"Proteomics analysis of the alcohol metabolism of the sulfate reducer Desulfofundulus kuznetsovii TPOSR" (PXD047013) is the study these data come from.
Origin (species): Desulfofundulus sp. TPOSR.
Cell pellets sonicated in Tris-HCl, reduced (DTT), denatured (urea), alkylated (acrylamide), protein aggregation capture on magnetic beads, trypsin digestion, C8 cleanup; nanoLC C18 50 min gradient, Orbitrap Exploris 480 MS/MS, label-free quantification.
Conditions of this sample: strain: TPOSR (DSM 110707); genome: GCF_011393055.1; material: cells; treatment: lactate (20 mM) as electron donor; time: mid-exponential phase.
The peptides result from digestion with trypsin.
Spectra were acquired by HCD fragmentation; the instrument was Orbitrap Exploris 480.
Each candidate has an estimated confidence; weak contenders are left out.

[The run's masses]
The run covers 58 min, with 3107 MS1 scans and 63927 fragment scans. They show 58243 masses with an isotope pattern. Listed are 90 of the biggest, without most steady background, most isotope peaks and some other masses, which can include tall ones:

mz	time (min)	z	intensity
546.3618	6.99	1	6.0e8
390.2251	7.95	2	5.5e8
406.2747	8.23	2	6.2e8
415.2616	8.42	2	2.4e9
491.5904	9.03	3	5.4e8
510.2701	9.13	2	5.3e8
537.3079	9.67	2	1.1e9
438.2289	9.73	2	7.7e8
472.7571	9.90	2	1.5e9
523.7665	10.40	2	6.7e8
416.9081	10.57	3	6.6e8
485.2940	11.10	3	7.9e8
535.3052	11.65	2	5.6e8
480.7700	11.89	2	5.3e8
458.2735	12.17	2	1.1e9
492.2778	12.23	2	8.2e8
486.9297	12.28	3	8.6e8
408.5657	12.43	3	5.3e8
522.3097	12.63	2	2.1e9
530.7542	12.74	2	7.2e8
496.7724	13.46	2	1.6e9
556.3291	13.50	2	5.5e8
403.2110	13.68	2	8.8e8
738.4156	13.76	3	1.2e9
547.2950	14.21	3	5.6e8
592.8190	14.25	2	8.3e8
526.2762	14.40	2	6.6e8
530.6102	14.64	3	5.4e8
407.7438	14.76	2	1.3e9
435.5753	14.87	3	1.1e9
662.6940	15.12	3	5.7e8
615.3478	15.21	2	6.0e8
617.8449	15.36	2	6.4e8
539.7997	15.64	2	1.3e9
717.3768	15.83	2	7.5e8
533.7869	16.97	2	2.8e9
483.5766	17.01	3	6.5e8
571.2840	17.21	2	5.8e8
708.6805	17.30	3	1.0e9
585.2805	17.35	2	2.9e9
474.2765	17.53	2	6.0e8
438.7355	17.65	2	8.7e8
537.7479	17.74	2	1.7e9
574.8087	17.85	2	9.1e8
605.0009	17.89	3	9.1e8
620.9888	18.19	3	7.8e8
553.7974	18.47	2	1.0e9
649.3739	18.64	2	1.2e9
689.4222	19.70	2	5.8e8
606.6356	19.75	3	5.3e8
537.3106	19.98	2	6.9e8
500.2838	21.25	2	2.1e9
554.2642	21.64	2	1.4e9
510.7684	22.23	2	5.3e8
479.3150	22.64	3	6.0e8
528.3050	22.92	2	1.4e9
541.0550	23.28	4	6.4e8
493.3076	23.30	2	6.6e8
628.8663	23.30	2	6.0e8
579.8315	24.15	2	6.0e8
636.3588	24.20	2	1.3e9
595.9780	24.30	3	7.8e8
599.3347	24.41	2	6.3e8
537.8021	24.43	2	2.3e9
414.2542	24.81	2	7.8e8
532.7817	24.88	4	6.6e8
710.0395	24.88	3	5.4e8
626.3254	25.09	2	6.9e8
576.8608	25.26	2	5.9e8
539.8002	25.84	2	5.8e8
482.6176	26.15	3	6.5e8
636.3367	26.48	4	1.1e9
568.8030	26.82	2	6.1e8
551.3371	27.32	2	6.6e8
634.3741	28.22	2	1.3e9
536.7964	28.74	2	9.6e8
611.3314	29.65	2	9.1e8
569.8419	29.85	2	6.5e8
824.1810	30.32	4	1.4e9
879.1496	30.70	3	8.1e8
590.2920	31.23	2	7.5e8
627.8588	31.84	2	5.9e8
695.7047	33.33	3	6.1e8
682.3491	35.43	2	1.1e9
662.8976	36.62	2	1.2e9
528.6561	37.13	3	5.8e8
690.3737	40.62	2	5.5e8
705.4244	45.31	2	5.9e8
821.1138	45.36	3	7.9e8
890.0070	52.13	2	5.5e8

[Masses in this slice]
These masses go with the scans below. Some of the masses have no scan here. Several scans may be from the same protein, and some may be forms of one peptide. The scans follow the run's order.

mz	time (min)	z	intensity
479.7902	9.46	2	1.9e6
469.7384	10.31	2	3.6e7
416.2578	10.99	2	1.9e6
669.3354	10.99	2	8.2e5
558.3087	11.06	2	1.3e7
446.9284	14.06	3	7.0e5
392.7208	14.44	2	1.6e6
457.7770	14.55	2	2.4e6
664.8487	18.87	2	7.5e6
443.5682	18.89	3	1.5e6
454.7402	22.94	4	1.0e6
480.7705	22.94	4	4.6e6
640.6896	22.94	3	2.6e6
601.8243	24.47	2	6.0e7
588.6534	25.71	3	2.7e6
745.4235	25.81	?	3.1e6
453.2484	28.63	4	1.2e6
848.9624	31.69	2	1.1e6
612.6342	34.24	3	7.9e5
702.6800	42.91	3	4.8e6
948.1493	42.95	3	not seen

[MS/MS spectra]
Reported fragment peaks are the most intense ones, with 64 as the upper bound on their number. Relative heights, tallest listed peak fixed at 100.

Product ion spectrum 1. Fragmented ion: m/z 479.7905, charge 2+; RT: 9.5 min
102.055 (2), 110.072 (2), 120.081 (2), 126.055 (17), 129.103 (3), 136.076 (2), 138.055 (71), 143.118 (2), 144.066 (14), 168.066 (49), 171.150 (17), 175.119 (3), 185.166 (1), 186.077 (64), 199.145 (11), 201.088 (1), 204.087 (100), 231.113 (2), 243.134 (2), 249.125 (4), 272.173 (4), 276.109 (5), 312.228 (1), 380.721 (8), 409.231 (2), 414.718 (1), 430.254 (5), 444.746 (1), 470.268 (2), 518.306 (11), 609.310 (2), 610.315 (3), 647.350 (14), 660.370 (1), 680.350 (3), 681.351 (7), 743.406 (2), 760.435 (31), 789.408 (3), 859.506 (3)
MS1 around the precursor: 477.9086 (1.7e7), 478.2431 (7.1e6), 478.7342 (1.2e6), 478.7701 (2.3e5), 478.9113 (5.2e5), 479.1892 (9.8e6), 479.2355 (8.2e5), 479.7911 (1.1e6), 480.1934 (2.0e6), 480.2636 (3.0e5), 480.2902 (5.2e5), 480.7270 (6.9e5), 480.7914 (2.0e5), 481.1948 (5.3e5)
Plausible peptides:
* VVLEGTGKR	0.99
From: Stage V sporulation protein D (Sporulation-specific penicillin-binding protein) (SAMN02745219_00367, A0A1M6BAJ0, Desulfofundulus thermosubterraneus)
Assignments: 102.055 [E immonium] | 171.150 [a2] | 175.119 [y1] | 199.145 [b2] | 312.228 [b3] | 380.721 [y7++] | 430.254 [y8++] | 518.306 [y5] | 647.350 [y6] | 743.406 [y7-NH3] | 760.435 [y7] | 859.506 [y8]

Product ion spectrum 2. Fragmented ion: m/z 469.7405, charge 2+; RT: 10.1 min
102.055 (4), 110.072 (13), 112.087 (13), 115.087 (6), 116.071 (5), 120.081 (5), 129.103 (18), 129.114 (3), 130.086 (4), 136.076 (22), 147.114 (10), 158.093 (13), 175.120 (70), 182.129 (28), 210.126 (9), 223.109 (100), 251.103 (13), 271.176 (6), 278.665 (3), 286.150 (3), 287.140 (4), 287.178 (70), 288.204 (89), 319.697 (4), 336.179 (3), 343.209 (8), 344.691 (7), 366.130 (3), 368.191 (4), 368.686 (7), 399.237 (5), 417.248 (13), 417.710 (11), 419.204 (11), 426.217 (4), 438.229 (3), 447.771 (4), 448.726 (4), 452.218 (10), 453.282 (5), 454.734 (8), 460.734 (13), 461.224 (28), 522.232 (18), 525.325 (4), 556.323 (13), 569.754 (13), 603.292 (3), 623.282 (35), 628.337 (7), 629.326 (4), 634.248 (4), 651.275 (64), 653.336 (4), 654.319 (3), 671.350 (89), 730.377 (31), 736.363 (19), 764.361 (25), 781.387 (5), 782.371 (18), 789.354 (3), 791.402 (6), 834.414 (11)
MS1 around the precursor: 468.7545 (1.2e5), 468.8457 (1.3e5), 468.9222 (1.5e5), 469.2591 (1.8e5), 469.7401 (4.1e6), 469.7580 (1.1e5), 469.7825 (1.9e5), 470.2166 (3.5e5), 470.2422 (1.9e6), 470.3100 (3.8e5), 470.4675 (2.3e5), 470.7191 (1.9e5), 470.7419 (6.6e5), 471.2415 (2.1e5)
Plausible peptides:
* SYDRELR	0.90
From: Stage V sporulation protein D (Sporulation-specific penicillin-binding protein) (SAMN02745219_00367, A0A1M6BAJ0, Desulfofundulus thermosubterraneus)
Assignments: 102.055 [E immonium] | 112.087 [R-NH3 immonium] | 129.114 [R immonium] | 136.076 [Y immonium] | 158.093 [y1-NH3] | 175.120 [y1] | 223.109 [a2] | 251.103 [b2] | 271.176 [y2-NH3] | 278.665 [y4-NH3++] | 286.150 [int. RE] | 287.178 [y4++] | 288.204 [y2] | 336.179 [y5-NH3++] | 344.691 [y5++] | 366.130 [b3] | 399.237 [y3-H2O] | 417.248 [y3] | 417.710 [y6-NH3++] | 460.734 [parent-H2O++] | 461.224 [parent-NH3++] | 522.232 [b4] | 556.323 [y4-NH3] | 623.282 [a5] | 634.248 [b5-NH3] | 651.275 [b5] | 671.350 [y5-NH3] | 736.363 [a6] | 764.361 [b6] | 834.414 [y6-NH3]

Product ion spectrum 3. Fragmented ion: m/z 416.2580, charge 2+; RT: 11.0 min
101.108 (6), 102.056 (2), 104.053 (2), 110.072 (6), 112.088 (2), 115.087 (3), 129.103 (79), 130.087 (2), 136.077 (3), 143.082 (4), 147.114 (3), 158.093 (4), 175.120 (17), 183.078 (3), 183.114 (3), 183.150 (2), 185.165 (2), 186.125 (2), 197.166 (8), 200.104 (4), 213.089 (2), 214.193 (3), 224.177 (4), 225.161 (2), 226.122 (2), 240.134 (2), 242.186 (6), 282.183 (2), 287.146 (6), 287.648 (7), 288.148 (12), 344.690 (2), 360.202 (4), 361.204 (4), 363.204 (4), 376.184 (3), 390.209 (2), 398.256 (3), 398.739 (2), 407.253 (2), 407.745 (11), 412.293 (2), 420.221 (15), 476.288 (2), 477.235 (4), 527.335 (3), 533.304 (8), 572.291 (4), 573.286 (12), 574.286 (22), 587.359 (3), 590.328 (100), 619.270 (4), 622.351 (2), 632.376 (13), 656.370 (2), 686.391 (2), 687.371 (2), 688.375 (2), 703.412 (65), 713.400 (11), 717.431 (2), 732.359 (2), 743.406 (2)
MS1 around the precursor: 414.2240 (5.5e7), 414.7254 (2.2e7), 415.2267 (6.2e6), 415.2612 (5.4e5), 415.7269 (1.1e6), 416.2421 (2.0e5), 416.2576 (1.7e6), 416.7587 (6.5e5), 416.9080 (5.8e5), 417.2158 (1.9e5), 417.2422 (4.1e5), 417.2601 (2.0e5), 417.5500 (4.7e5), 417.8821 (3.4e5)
Plausible peptides:
* KLGLSTGR	0.90
From: Anti-sigma factor N-terminus (SAMN02745219_01952, A0A1M6H994, Desulfofundulus thermosubterraneus)
Assignments: 101.108 [a1] | 112.088 [R-NH3 immonium] | 158.093 [y1-NH3] | 175.120 [y1] | 214.193 [a2] | 224.177 [b2-H2O] | 225.161 [b2-NH3] | 242.186 [b2] | 282.183 [b3-NH3] | 407.253 [parent-H2O++] | 407.745 [parent-NH3++] | 412.293 [b4] | 420.221 [y4] | 533.304 [y5] | 590.328 [y6] | 686.391 [y7-NH3] | 703.412 [y7]

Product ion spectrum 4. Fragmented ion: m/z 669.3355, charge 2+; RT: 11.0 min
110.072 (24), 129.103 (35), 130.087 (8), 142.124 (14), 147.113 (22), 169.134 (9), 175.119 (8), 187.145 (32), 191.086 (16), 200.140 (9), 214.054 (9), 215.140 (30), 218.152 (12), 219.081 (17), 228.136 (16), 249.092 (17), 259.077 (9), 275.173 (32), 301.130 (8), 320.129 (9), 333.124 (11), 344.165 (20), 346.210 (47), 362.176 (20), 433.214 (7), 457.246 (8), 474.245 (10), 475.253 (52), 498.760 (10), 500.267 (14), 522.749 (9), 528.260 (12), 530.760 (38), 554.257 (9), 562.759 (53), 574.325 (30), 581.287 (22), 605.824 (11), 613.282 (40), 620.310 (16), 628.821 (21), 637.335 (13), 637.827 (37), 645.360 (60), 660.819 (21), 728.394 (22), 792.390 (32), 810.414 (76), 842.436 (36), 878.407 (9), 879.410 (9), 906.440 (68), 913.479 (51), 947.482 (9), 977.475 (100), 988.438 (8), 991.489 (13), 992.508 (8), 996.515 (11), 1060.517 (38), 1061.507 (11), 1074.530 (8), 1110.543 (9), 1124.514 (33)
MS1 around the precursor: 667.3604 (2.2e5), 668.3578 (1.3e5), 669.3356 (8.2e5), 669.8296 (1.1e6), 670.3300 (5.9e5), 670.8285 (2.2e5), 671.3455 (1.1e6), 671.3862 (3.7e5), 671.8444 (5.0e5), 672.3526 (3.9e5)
Plausible peptides:
* VQYHPEASPGPR	0.55
From: Carbamoyl phosphate synthase small chain (carA, A0A1M6BSX3, Desulfofundulus thermosubterraneus), if the peptide is right
Assignments: 110.072 [H immonium] | 175.119 [y1] | 200.140 [a2] | 228.136 [b2] | 474.245 [y9++] | 500.267 [a4] | 528.260 [b4] | 660.819 [parent-NH3++] | 792.390 [y8-H2O] | 810.414 [y8] | 947.482 [y9] | 991.489 [b9-H2O] | 1110.543 [y10]

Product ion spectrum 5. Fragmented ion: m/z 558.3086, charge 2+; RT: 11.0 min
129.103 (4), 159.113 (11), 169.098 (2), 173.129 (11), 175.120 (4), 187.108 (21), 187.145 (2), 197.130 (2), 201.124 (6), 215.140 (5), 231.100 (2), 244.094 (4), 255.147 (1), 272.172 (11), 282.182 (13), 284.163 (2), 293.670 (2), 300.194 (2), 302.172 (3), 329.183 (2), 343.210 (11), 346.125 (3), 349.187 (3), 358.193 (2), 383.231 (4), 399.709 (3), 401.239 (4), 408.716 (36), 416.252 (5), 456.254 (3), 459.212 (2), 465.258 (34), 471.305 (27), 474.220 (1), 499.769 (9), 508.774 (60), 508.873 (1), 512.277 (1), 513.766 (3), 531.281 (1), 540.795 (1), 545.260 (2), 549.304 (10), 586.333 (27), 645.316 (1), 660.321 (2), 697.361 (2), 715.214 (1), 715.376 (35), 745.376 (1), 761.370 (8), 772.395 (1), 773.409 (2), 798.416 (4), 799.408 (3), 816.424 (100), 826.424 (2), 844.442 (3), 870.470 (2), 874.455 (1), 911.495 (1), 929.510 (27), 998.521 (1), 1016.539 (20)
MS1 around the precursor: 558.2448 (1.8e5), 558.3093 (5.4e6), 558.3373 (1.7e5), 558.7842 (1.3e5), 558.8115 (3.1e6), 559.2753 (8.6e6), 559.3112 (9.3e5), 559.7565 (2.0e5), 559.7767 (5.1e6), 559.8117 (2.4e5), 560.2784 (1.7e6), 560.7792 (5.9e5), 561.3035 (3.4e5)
Plausible peptides:
* VSITEDKVS[Dehydrated]R	0.90
From: Anti-sigma factor N-terminus (SAMN02745219_01952, A0A1M6H994, Desulfofundulus thermosubterraneus)
Assignments: 159.113 [a2] | 169.098 [b2-H2O] | 173.129 [int. SI-CO] | 175.120 [y1] | 187.108 [b2] | 187.145 [int. IT-CO] | 197.130 [int. IT-H2O] | 201.124 [int. SI] | 215.140 [int. IT] | 231.100 [int. TE] | 282.182 [b3-H2O] | 284.163 [int. SIT-H2O] | 293.670 [y5++] | 300.194 [b3] | 302.172 [int. SIT] | 343.210 [y3] | 346.125 [int. TED] | 349.187 [y6-H2O++] | 358.193 [y6++] | 383.231 [b4-H2O] | 399.709 [y7-H2O++] | 401.239 [b4] | 408.716 [y7++] | 456.254 [y8-H2O++] | 459.212 [int. ITED] | 465.258 [y8++] | 471.305 [y4] | 474.220 [int. TEDK] | 499.769 [y9-H2O++] | 508.774 [y9++] | 512.277 [b5-H2O] | 549.304 [parent-H2O++] | 586.333 [y5] | 645.316 [b6] | 697.361 [y6-H2O] | 715.376 [y6] | 773.409 [b7] | 798.416 [y7-H2O] | 816.424 [y7] | 911.495 [y8-H2O] | 929.510 [y8] | 998.521 [y9-H2O] | 1016.539 [y9]

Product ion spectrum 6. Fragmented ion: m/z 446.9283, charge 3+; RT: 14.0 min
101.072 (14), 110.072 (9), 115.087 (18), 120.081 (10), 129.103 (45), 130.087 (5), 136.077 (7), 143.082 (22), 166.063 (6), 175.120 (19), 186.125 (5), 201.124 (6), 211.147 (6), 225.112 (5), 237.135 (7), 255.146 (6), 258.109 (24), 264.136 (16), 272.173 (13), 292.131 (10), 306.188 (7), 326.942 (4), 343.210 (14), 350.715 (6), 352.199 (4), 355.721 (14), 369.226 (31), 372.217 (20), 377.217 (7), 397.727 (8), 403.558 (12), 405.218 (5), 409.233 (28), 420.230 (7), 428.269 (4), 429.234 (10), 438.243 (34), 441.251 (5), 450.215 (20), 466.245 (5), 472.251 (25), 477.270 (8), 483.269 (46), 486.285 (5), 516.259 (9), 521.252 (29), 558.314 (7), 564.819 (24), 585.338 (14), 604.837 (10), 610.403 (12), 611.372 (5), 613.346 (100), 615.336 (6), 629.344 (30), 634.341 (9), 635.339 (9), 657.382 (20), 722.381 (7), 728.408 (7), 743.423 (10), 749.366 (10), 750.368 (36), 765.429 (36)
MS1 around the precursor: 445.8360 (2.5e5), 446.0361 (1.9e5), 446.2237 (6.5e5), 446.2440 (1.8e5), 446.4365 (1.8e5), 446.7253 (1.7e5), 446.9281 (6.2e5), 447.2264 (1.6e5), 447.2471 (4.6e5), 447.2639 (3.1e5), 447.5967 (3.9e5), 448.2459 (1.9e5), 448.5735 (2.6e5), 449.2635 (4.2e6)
Plausible peptides:
* LPFRDVKNPPR	0.99
From: Type IV pilus assembly protein PilM (SAMN02745219_01734, A0A1M6GH21, Desulfofundulus thermosubterraneus)
Assignments: 120.081 [F immonium] | 175.120 [y1] | 211.147 [b2] | 255.146 [y2-NH3] | 272.173 [y2] | 306.188 [y5++] | 352.199 [y3-NH3] | 355.721 [y6++] | 369.226 [y3] | 409.233 [y10+++] | 441.251 [parent-NH3+++] | 466.245 [y4-NH3] | 477.270 [b8-NH3++] | 483.269 [y4] | 516.259 [int. PFRD] | 564.819 [y9++] | 604.837 [y10-NH3++] | 611.372 [y5] | 613.346 [y10++] | 629.344 [b5] | 728.408 [b6] | 743.423 [int. PFRDVK]

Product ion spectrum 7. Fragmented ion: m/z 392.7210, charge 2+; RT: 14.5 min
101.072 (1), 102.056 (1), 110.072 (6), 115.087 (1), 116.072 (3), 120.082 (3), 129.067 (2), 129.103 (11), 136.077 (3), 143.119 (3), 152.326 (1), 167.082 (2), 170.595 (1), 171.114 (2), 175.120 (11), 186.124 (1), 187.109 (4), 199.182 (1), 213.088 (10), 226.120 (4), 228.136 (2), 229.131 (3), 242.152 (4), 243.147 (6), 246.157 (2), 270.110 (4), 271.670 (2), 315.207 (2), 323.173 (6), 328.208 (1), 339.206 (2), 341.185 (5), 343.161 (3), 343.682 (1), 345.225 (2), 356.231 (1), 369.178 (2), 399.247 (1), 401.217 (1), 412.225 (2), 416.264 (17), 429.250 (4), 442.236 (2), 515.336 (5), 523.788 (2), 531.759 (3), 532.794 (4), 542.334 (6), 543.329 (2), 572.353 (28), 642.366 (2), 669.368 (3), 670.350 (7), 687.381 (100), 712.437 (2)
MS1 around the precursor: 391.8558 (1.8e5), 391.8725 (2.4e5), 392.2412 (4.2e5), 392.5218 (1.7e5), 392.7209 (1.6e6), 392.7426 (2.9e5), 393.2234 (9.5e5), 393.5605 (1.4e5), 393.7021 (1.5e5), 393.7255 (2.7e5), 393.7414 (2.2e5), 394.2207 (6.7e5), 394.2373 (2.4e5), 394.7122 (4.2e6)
Plausible peptides:
* DPGVK[Acetyl]AR	0.75
* PDGVK[Acetyl]AR	0.15
From: Stage III sporulation protein AG (GFC01_07450, A0A6N7IRJ4, Desulfofundulus thermobenzoicus), if the peptide is right
Assignments, assuming the first: 143.119 [K(ac) immonium] | 175.120 [y1] | 213.088 [b2] | 229.131 [y2-NH3] | 246.157 [y2] | 270.110 [b3] | 341.185 [a4] | 369.178 [b4] | 416.264 [y3] | 515.336 [y4] | 572.353 [y5]

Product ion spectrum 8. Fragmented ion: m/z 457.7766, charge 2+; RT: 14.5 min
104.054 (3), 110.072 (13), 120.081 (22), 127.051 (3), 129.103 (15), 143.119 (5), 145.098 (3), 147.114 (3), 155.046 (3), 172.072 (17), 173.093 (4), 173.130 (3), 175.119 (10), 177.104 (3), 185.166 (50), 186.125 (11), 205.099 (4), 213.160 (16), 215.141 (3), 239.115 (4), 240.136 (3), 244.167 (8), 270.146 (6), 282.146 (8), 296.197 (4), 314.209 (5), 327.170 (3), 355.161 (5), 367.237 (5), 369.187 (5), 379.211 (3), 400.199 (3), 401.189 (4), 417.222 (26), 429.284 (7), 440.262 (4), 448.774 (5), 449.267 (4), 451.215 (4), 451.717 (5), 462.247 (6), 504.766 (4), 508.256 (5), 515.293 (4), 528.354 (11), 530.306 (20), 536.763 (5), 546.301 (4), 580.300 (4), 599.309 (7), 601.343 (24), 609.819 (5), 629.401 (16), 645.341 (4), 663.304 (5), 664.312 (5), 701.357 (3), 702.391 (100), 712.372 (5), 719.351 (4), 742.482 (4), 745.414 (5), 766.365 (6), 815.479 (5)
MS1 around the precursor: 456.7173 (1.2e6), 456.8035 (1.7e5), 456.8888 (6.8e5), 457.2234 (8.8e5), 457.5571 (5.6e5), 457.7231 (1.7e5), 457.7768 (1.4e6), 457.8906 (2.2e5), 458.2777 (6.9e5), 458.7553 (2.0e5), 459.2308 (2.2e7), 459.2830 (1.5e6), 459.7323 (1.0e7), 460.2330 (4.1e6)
Plausible peptides:
* VITAIGGQR	0.99
From: Type IV pilus assembly protein PilM (SAMN02745219_01734, A0A1M6GH21, Desulfofundulus thermosubterraneus)
Assignments: 145.098 [int. TA-CO] | 173.093 [int. TA] | 175.119 [y1] | 185.166 [a2] | 213.160 [b2] | 215.141 [int. IT] | 296.197 [b3-H2O] | 314.209 [b3] | 367.237 [b4-H2O] | 400.199 [y4-NH3] | 417.222 [y4] | 448.774 [parent-H2O++] | 449.267 [parent-NH3++] | 530.306 [y5] | 601.343 [y6] | 702.391 [y7] | 815.479 [y8]

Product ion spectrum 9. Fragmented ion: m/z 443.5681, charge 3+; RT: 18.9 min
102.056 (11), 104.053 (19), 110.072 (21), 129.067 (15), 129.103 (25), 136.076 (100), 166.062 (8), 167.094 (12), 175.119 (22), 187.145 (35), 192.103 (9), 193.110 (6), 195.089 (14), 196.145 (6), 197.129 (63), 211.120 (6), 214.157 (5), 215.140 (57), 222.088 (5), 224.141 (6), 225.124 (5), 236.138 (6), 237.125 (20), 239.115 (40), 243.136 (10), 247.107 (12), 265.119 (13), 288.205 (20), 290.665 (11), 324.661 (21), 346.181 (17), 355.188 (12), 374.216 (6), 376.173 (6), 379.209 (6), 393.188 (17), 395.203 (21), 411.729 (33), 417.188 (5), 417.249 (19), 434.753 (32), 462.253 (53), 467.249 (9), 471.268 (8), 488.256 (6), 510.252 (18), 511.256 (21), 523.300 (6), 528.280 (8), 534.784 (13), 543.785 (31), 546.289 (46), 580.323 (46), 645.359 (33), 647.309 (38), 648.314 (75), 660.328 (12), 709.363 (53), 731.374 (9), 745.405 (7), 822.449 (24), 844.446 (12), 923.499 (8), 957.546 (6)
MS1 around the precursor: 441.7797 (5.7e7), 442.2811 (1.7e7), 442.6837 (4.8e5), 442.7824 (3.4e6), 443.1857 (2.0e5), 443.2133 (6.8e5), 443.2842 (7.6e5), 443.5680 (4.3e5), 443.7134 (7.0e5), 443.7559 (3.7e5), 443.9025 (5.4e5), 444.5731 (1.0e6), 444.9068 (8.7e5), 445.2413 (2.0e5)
Plausible peptides:
* EIYTLEGKGYR	0.99
From: Carbamoyl phosphate synthase small chain (carA, A0A1M6BSX3, Desulfofundulus thermosubterraneus)
Assignments: 102.056 [a1] | 136.076 [Y immonium] | 175.119 [y1] | 215.140 [a2] | 225.124 [b2-H2O] | 237.125 [int. YT-CO] | 243.136 [b2] | 247.107 [int. YT-H2O] | 265.119 [int. YT] | 290.665 [y5++] | 346.181 [y6-H2O++] | 355.188 [y6++] | 395.203 [y3] | 411.729 [y7++] | 462.253 [y8++] | 523.300 [y4] | 534.784 [y9-H2O++] | 543.785 [y9++] | 580.323 [y5] | 709.363 [y6] | 822.449 [y7] | 923.499 [y8]

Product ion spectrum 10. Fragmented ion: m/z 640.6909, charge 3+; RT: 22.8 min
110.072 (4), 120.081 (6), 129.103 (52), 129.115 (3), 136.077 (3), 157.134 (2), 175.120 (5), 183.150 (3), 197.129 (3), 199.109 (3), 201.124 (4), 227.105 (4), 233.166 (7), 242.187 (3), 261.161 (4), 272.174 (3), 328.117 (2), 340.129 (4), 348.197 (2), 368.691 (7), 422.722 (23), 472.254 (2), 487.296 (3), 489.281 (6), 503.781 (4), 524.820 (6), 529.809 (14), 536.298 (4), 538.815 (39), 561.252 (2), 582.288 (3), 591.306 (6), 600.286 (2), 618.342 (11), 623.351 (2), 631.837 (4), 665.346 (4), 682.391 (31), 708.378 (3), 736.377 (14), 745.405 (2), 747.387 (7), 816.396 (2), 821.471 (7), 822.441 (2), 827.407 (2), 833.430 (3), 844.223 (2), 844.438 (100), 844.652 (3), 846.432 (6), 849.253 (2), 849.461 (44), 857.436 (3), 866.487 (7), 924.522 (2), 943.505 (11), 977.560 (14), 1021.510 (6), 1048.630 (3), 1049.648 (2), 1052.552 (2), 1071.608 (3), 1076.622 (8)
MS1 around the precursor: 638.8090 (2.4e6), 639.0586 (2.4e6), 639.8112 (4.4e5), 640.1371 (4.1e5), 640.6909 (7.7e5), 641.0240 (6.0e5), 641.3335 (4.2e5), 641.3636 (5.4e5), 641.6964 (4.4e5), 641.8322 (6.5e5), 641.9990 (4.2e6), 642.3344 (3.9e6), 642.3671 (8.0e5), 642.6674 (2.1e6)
Plausible peptides:
* RHLEEALKVPEMIQAR	0.99
From: Tetratricopeptide repeat-containing protein (SAMN02745219_01555, A0A1M6FUH9, Desulfofundulus thermosubterraneus)
Assignments: 110.072 [H immonium] | 129.115 [a1] | 175.120 [y1] | 197.129 [int. VP] | 199.109 [int. PE-CO] | 227.105 [int. PE] | 242.187 [int. LK] | 368.691 [b6++] | 422.722 [y7++] | 472.254 [y8++] | 487.296 [y4] | 489.281 [b8++] | 529.809 [b9-H2O++] | 536.298 [b4] | 538.815 [b9++] | 618.342 [y5] | 665.346 [b5] | 708.378 [b12-H2O++] | 736.377 [b6] | 747.387 [y6] | 821.471 [a7] | 827.407 [y7-NH3] | 844.438 [y7] | 849.461 [b7] | 943.505 [y8] | 977.560 [b8] | 1048.630 [a9] | 1071.608 [y9] | 1076.622 [b9]

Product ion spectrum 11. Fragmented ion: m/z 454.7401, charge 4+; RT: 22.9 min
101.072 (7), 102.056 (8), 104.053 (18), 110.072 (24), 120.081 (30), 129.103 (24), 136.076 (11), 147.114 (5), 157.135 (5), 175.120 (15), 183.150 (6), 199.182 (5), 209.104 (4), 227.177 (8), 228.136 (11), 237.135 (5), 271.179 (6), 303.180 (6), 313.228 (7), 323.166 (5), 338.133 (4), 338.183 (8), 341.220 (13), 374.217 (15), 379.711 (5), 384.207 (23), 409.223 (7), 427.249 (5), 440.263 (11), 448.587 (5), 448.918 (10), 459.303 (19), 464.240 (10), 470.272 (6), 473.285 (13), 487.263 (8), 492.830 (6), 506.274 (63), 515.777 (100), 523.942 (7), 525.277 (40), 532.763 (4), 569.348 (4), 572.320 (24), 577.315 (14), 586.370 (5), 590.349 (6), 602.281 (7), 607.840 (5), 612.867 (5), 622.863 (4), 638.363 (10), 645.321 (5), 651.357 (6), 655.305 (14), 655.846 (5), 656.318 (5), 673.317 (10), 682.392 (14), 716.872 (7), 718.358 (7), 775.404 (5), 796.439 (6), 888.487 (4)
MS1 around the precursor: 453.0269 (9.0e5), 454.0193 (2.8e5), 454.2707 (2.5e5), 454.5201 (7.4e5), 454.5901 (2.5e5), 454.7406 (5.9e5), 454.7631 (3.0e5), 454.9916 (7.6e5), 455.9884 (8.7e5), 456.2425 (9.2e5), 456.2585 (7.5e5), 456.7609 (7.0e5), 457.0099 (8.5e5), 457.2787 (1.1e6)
Plausible peptides:
* FVHMSALGVRPDPAYR	0.99
From: NADH dehydrogenase (SAMN02745219_00192, A0A1M6ALH5, Desulfofundulus thermosubterraneus)
Assignments: 104.053 [M immonium] | 110.072 [H immonium] | 120.081 [F immonium] | 136.076 [Y immonium] | 175.120 [y1] | 237.135 [int. VH] | 338.183 [y2] | 341.220 [int. ALGV] | 384.207 [b3] | 409.223 [y3] | 487.263 [y8++] | 506.274 [y4] | 515.777 [y9++] | 523.942 [y14+++] | 572.320 [y10++] | 602.281 [b5] | 607.840 [y11++] | 645.321 [a6] | 651.357 [y12++] | 655.305 [b6-H2O] | 655.846 [b12++] | 673.317 [b6] | 716.872 [y13++] | 718.358 [y6]

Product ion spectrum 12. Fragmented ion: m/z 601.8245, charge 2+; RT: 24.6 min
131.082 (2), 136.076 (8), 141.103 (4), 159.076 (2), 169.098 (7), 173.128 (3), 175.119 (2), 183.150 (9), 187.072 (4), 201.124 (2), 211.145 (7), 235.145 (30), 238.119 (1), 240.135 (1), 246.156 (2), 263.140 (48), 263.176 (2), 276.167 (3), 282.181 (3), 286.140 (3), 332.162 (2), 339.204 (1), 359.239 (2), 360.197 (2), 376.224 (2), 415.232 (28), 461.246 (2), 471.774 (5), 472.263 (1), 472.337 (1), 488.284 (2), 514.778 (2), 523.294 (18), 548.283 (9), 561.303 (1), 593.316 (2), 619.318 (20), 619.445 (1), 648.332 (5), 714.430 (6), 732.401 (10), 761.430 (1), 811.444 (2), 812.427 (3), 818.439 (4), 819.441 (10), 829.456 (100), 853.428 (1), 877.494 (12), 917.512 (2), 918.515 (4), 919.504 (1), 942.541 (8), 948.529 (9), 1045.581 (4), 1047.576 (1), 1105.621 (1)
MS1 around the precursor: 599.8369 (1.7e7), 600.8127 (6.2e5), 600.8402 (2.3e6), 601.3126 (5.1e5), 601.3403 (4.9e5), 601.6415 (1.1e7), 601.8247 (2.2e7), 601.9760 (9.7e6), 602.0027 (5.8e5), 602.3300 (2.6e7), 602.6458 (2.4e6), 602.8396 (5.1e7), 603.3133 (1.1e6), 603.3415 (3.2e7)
Plausible peptides:
* EGVVGISGIDTR	0.90
From: Carbamoyl phosphate synthase small chain (carA, A0A1M6BSX3, Desulfofundulus thermosubterraneus)
Assignments: 159.076 [a2] | 175.119 [y1] | 187.072 [b2] | 276.167 [y2] | 286.140 [b3] | 561.303 [y5] | 593.316 [parent-NH3++] | 648.332 [y6] | 761.430 [y7] | 818.439 [y8] | 917.512 [y9]

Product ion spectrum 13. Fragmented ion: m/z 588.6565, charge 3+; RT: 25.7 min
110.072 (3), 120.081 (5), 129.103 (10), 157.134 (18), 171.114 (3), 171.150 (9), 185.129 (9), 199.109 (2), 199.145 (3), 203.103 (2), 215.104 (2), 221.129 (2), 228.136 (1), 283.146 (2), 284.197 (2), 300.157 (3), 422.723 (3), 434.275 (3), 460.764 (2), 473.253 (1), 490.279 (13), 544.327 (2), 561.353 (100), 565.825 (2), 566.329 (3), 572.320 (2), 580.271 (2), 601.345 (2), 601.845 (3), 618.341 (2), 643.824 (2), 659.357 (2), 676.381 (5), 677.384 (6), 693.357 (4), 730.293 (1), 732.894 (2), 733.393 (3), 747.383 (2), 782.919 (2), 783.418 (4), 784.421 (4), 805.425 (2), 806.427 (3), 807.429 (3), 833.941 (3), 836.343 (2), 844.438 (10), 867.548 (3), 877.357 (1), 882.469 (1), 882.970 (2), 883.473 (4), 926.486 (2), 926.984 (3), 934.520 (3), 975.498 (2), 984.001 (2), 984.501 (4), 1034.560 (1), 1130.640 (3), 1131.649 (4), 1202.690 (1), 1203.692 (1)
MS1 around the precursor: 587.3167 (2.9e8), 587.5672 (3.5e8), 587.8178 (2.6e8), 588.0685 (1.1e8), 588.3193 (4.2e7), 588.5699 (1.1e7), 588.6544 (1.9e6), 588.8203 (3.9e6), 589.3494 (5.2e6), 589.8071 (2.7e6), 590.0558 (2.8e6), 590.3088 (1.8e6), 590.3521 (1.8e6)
Relative to scan 10, the neutral mass is about 156.10 Da lighter. Shared peaks include scan 10's y5, y6, y7 and y7++. Moved by the same mass, divided by the ion's charge: that scan's b6 to 580.271 (b5 here), b7 to 693.357 (b6 here), b9++ to 460.764 (b8++ here).
Plausible peptides:
* HLEEALKVPEMIQAR	0.90
From: Tetratricopeptide repeat-containing protein (SAMN02745219_01555, A0A1M6FUH9, Desulfofundulus thermosubterraneus)
Assignments: 110.072 [H immonium] | 422.723 [y7++] | 460.764 [b8++] | 580.271 [b5] | 618.341 [y5] | 693.357 [b6] | 747.383 [y6] | 805.425 [y14-NH3++] | 844.438 [y7] | 926.486 [y8-NH3]

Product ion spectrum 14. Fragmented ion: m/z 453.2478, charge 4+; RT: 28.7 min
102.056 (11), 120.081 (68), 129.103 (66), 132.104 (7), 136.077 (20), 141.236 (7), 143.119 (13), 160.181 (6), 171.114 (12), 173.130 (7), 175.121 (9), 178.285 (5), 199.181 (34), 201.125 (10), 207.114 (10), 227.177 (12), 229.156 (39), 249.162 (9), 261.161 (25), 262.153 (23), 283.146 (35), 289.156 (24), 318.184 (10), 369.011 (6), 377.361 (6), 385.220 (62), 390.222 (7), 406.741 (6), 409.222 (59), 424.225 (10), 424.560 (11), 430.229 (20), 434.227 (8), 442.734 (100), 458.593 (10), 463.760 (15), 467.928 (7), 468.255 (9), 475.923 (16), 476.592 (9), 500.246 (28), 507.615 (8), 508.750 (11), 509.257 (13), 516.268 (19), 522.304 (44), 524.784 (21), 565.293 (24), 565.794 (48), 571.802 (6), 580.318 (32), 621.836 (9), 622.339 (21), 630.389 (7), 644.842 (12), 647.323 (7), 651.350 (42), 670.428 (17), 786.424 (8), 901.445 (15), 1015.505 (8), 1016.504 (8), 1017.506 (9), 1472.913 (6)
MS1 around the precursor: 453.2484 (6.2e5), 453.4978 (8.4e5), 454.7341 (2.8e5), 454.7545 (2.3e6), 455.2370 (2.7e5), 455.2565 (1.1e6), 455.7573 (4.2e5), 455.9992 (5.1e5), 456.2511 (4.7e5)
Plausible peptides:
* RLDERVDFKELFSR	0.99
From: Small integral membrane protein (SAMN02745219_02203, A0A1M6I550, Desulfofundulus thermosubterraneus)
Assignments: 102.056 [E immonium] | 120.081 [F immonium] | 175.121 [y1] | 261.161 [int. LF] | 262.153 [y2] | 385.220 [b3] | 390.222 [y6++] | 409.222 [y3] | 430.229 [b10+++] | 434.227 [b7-NH3++] | 442.734 [b7++] | 463.760 [y7++] | 467.928 [b11+++] | 475.923 [y11+++] | 500.246 [int. DERV] | 516.268 [b8++] | 522.304 [y4] | 571.802 [b9-NH3++] | 580.318 [b9++] | 644.842 [b10++] | 651.350 [y5]

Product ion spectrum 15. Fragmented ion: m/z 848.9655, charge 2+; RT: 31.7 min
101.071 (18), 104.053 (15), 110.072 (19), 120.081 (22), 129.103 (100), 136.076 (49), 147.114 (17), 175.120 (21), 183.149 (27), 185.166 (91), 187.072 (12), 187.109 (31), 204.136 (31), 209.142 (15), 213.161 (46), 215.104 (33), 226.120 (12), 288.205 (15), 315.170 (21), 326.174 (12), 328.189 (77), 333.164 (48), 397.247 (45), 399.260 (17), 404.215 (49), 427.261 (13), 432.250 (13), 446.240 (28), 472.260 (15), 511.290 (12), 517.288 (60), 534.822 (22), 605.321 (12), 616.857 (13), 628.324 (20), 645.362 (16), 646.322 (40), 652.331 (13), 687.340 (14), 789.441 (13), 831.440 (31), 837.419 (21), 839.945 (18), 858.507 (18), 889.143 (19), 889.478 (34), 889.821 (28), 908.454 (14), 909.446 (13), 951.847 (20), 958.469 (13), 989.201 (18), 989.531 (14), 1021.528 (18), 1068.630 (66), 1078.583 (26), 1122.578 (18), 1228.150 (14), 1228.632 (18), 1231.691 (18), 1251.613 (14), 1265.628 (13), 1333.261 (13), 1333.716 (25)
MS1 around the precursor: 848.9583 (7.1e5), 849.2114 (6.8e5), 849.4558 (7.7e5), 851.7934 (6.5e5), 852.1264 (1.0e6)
Plausible peptides: no confident match

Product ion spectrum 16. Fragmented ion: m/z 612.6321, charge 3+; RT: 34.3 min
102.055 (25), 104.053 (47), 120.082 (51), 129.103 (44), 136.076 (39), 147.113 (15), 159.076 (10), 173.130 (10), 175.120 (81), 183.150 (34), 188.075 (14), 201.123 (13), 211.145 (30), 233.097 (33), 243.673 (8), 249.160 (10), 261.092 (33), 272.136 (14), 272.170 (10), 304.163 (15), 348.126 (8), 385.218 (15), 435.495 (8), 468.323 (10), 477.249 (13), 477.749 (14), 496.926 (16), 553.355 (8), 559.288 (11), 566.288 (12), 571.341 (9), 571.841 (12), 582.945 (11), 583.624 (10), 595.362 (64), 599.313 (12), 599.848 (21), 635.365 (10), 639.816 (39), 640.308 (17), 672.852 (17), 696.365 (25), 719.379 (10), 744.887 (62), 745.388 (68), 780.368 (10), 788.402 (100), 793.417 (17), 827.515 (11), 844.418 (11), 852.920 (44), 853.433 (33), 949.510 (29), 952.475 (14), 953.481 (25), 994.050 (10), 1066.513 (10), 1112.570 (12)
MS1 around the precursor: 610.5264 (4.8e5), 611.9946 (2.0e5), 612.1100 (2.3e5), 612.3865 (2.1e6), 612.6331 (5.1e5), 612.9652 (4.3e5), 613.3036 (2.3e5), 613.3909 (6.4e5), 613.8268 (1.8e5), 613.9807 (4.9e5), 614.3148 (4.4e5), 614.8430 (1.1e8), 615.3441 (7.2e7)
Plausible peptides:
* MESPIFQEWVREER	0.99
From: DUF4351 domain-containing protein (GFC01_13560, A0A6N7IT59, Desulfofundulus thermobenzoicus)
Assignments: 102.055 [E immonium] | 104.053 [M immonium] | 120.082 [F immonium] | 175.120 [y1] | 183.150 [int. PI-CO] | 211.145 [int. PI] | 233.097 [a2] | 261.092 [b2] | 304.163 [y2] | 348.126 [b3] | 385.218 [int. VRE] | 496.926 [y11+++] | 566.288 [y8++] | 639.816 [y9++] | 696.365 [y10++] | 744.887 [y11++] | 745.388 [y11++ iso1] | 788.402 [y12++] | 844.418 [y13-NH3++] | 852.920 [y13++]

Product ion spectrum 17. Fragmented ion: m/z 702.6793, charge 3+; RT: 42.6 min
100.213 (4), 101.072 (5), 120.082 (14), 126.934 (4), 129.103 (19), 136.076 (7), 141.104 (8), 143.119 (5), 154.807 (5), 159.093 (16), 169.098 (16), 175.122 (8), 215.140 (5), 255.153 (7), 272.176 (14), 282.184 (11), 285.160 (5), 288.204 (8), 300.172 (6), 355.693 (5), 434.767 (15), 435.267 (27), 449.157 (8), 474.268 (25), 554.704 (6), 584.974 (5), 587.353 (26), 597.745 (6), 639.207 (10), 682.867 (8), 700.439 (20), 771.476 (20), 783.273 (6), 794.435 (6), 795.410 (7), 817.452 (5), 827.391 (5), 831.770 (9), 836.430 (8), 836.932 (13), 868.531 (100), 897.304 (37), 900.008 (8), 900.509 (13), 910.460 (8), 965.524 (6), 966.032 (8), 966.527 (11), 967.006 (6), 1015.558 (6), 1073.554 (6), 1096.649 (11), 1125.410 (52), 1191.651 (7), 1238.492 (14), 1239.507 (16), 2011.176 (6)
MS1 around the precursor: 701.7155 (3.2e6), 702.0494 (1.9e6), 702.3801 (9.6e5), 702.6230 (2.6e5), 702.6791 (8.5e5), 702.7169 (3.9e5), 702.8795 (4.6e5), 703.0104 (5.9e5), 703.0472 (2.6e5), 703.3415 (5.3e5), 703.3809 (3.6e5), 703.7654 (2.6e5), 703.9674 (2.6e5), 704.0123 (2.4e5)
Plausible peptides: unidentified

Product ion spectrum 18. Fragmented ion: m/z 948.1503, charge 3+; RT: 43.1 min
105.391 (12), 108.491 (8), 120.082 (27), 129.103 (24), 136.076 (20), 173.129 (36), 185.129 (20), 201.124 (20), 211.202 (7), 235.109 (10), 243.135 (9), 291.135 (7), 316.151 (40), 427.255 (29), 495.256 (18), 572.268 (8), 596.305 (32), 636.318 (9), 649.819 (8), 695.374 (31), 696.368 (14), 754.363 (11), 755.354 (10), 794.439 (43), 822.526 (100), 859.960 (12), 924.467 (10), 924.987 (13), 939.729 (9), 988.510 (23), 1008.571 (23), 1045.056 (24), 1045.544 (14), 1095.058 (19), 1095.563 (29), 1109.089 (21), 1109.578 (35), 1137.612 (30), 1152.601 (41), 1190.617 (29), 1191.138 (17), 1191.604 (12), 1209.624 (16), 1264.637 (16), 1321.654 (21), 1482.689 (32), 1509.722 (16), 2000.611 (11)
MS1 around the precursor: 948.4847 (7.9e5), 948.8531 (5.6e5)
Plausible peptides:
* SLDFYQLQERDNPVETLVVTGGFSK	0.99
From: Type IV pilus assembly protein PilM (SAMN02745219_01734, A0A1M6GH21, Desulfofundulus thermosubterraneus)
Assignments: 120.082 [F immonium] | 129.103 [y1-H2O] | 136.076 [Y immonium] | 173.129 [a2] | 201.124 [b2] | 235.109 [int. FS] | 316.151 [b3] | 495.256 [y5] | 596.305 [y6] | 695.374 [y7] | 755.354 [b12++] | 794.439 [y8] | 859.960 [y16++] | 924.467 [y17++] | 988.510 [y18++] | 1008.571 [y10] | 1045.056 [y19++] | 1109.089 [y20++] | 1137.612 [y11] | 1190.617 [y21++] | 1321.654 [y23++] | 1509.722 [b12]

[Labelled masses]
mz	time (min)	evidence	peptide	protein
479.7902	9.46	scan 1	VVLEGTGKR	Stage V sporulation protein D (Sporulation-specific penicillin-binding protein) (A0A1M6BAJ0)
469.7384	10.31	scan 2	SYDRELR	Stage V sporulation protein D (Sporulation-specific penicillin-binding protein) (A0A1M6BAJ0)
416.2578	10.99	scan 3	KLGLSTGR	Anti-sigma factor N-terminus (A0A1M6H994)
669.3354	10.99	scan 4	VQYHPEASPGPR (uncertain)	carA, if the peptide is right
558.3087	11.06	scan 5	VSITEDKVS[Dehydrated]R	Anti-sigma factor N-terminus (A0A1M6H994)
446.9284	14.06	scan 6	LPFRDVKNPPR	Type IV pilus assembly protein PilM (A0A1M6GH21)
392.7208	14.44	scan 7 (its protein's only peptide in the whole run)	DPGVK[Acetyl]AR (uncertain)	Stage III sporulation protein AG (A0A6N7IRJ4), if the peptide is right (rests on one peptide)
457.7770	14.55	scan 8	VITAIGGQR	Type IV pilus assembly protein PilM (A0A1M6GH21)
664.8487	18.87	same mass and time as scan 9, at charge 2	EIYTLEGKGYR	carA
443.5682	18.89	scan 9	EIYTLEGKGYR	carA
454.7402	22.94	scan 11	FVHMSALGVRPDPAYR	NADH dehydrogenase (A0A1M6ALH5)
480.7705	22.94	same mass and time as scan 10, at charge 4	RHLEEALKVPEMIQAR	Tetratricopeptide repeat-containing protein (A0A1M6FUH9)
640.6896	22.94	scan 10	RHLEEALKVPEMIQAR	Tetratricopeptide repeat-containing protein (A0A1M6FUH9)
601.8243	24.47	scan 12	EGVVGISGIDTR	carA
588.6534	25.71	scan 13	HLEEALKVPEMIQAR	Tetratricopeptide repeat-containing protein (A0A1M6FUH9)
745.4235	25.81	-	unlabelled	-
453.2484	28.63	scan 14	RLDERVDFKELFSR	Small integral membrane protein (A0A1M6I550)
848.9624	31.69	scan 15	unlabelled	-
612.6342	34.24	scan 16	MESPIFQEWVREER	DUF4351 domain-containing protein (A0A6N7IT59)
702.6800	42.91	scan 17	unlabelled	-
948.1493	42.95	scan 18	SLDFYQLQERDNPVETLVVTGGFSK	Type IV pilus assembly protein PilM (A0A1M6GH21)

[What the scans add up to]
- Scans 1 and 2: 2 peptides of Stage V sporulation protein D (Sporulation-specific penicillin-binding protein) (SAMN02745219_00367, A0A1M6BAJ0, Desulfofundulus thermosubterraneus). These scans cover residues 174-180 and 470-478 of its 696 residues.
- Scans 3 and 5: 2 peptides of Anti-sigma factor N-terminus (SAMN02745219_01952, A0A1M6H994, Desulfofundulus thermosubterraneus). These scans cover residues 198-205 and 284-293 of its 415 residues.
- Scans 6, 8 and 18: 3 peptides of Type IV pilus assembly protein PilM (SAMN02745219_01734, A0A1M6GH21, Desulfofundulus thermosubterraneus). These scans cover residues 71-79, 278-302 and 325-335 of its 354 residues.
- Scans 9 and 12: 2 peptides of Carbamoyl phosphate synthase small chain (carA, A0A1M6BSX3, Desulfofundulus thermosubterraneus). These scans cover residues 104-115 and 164-174 of its 358 residues. Scan 4 may belong here too.
- Scans 10 and 13: 2 peptides of Tetratricopeptide repeat-containing protein (SAMN02745219_01555, A0A1M6FUH9, Desulfofundulus thermosubterraneus). These scans cover residues 191-206 of its 310 residues.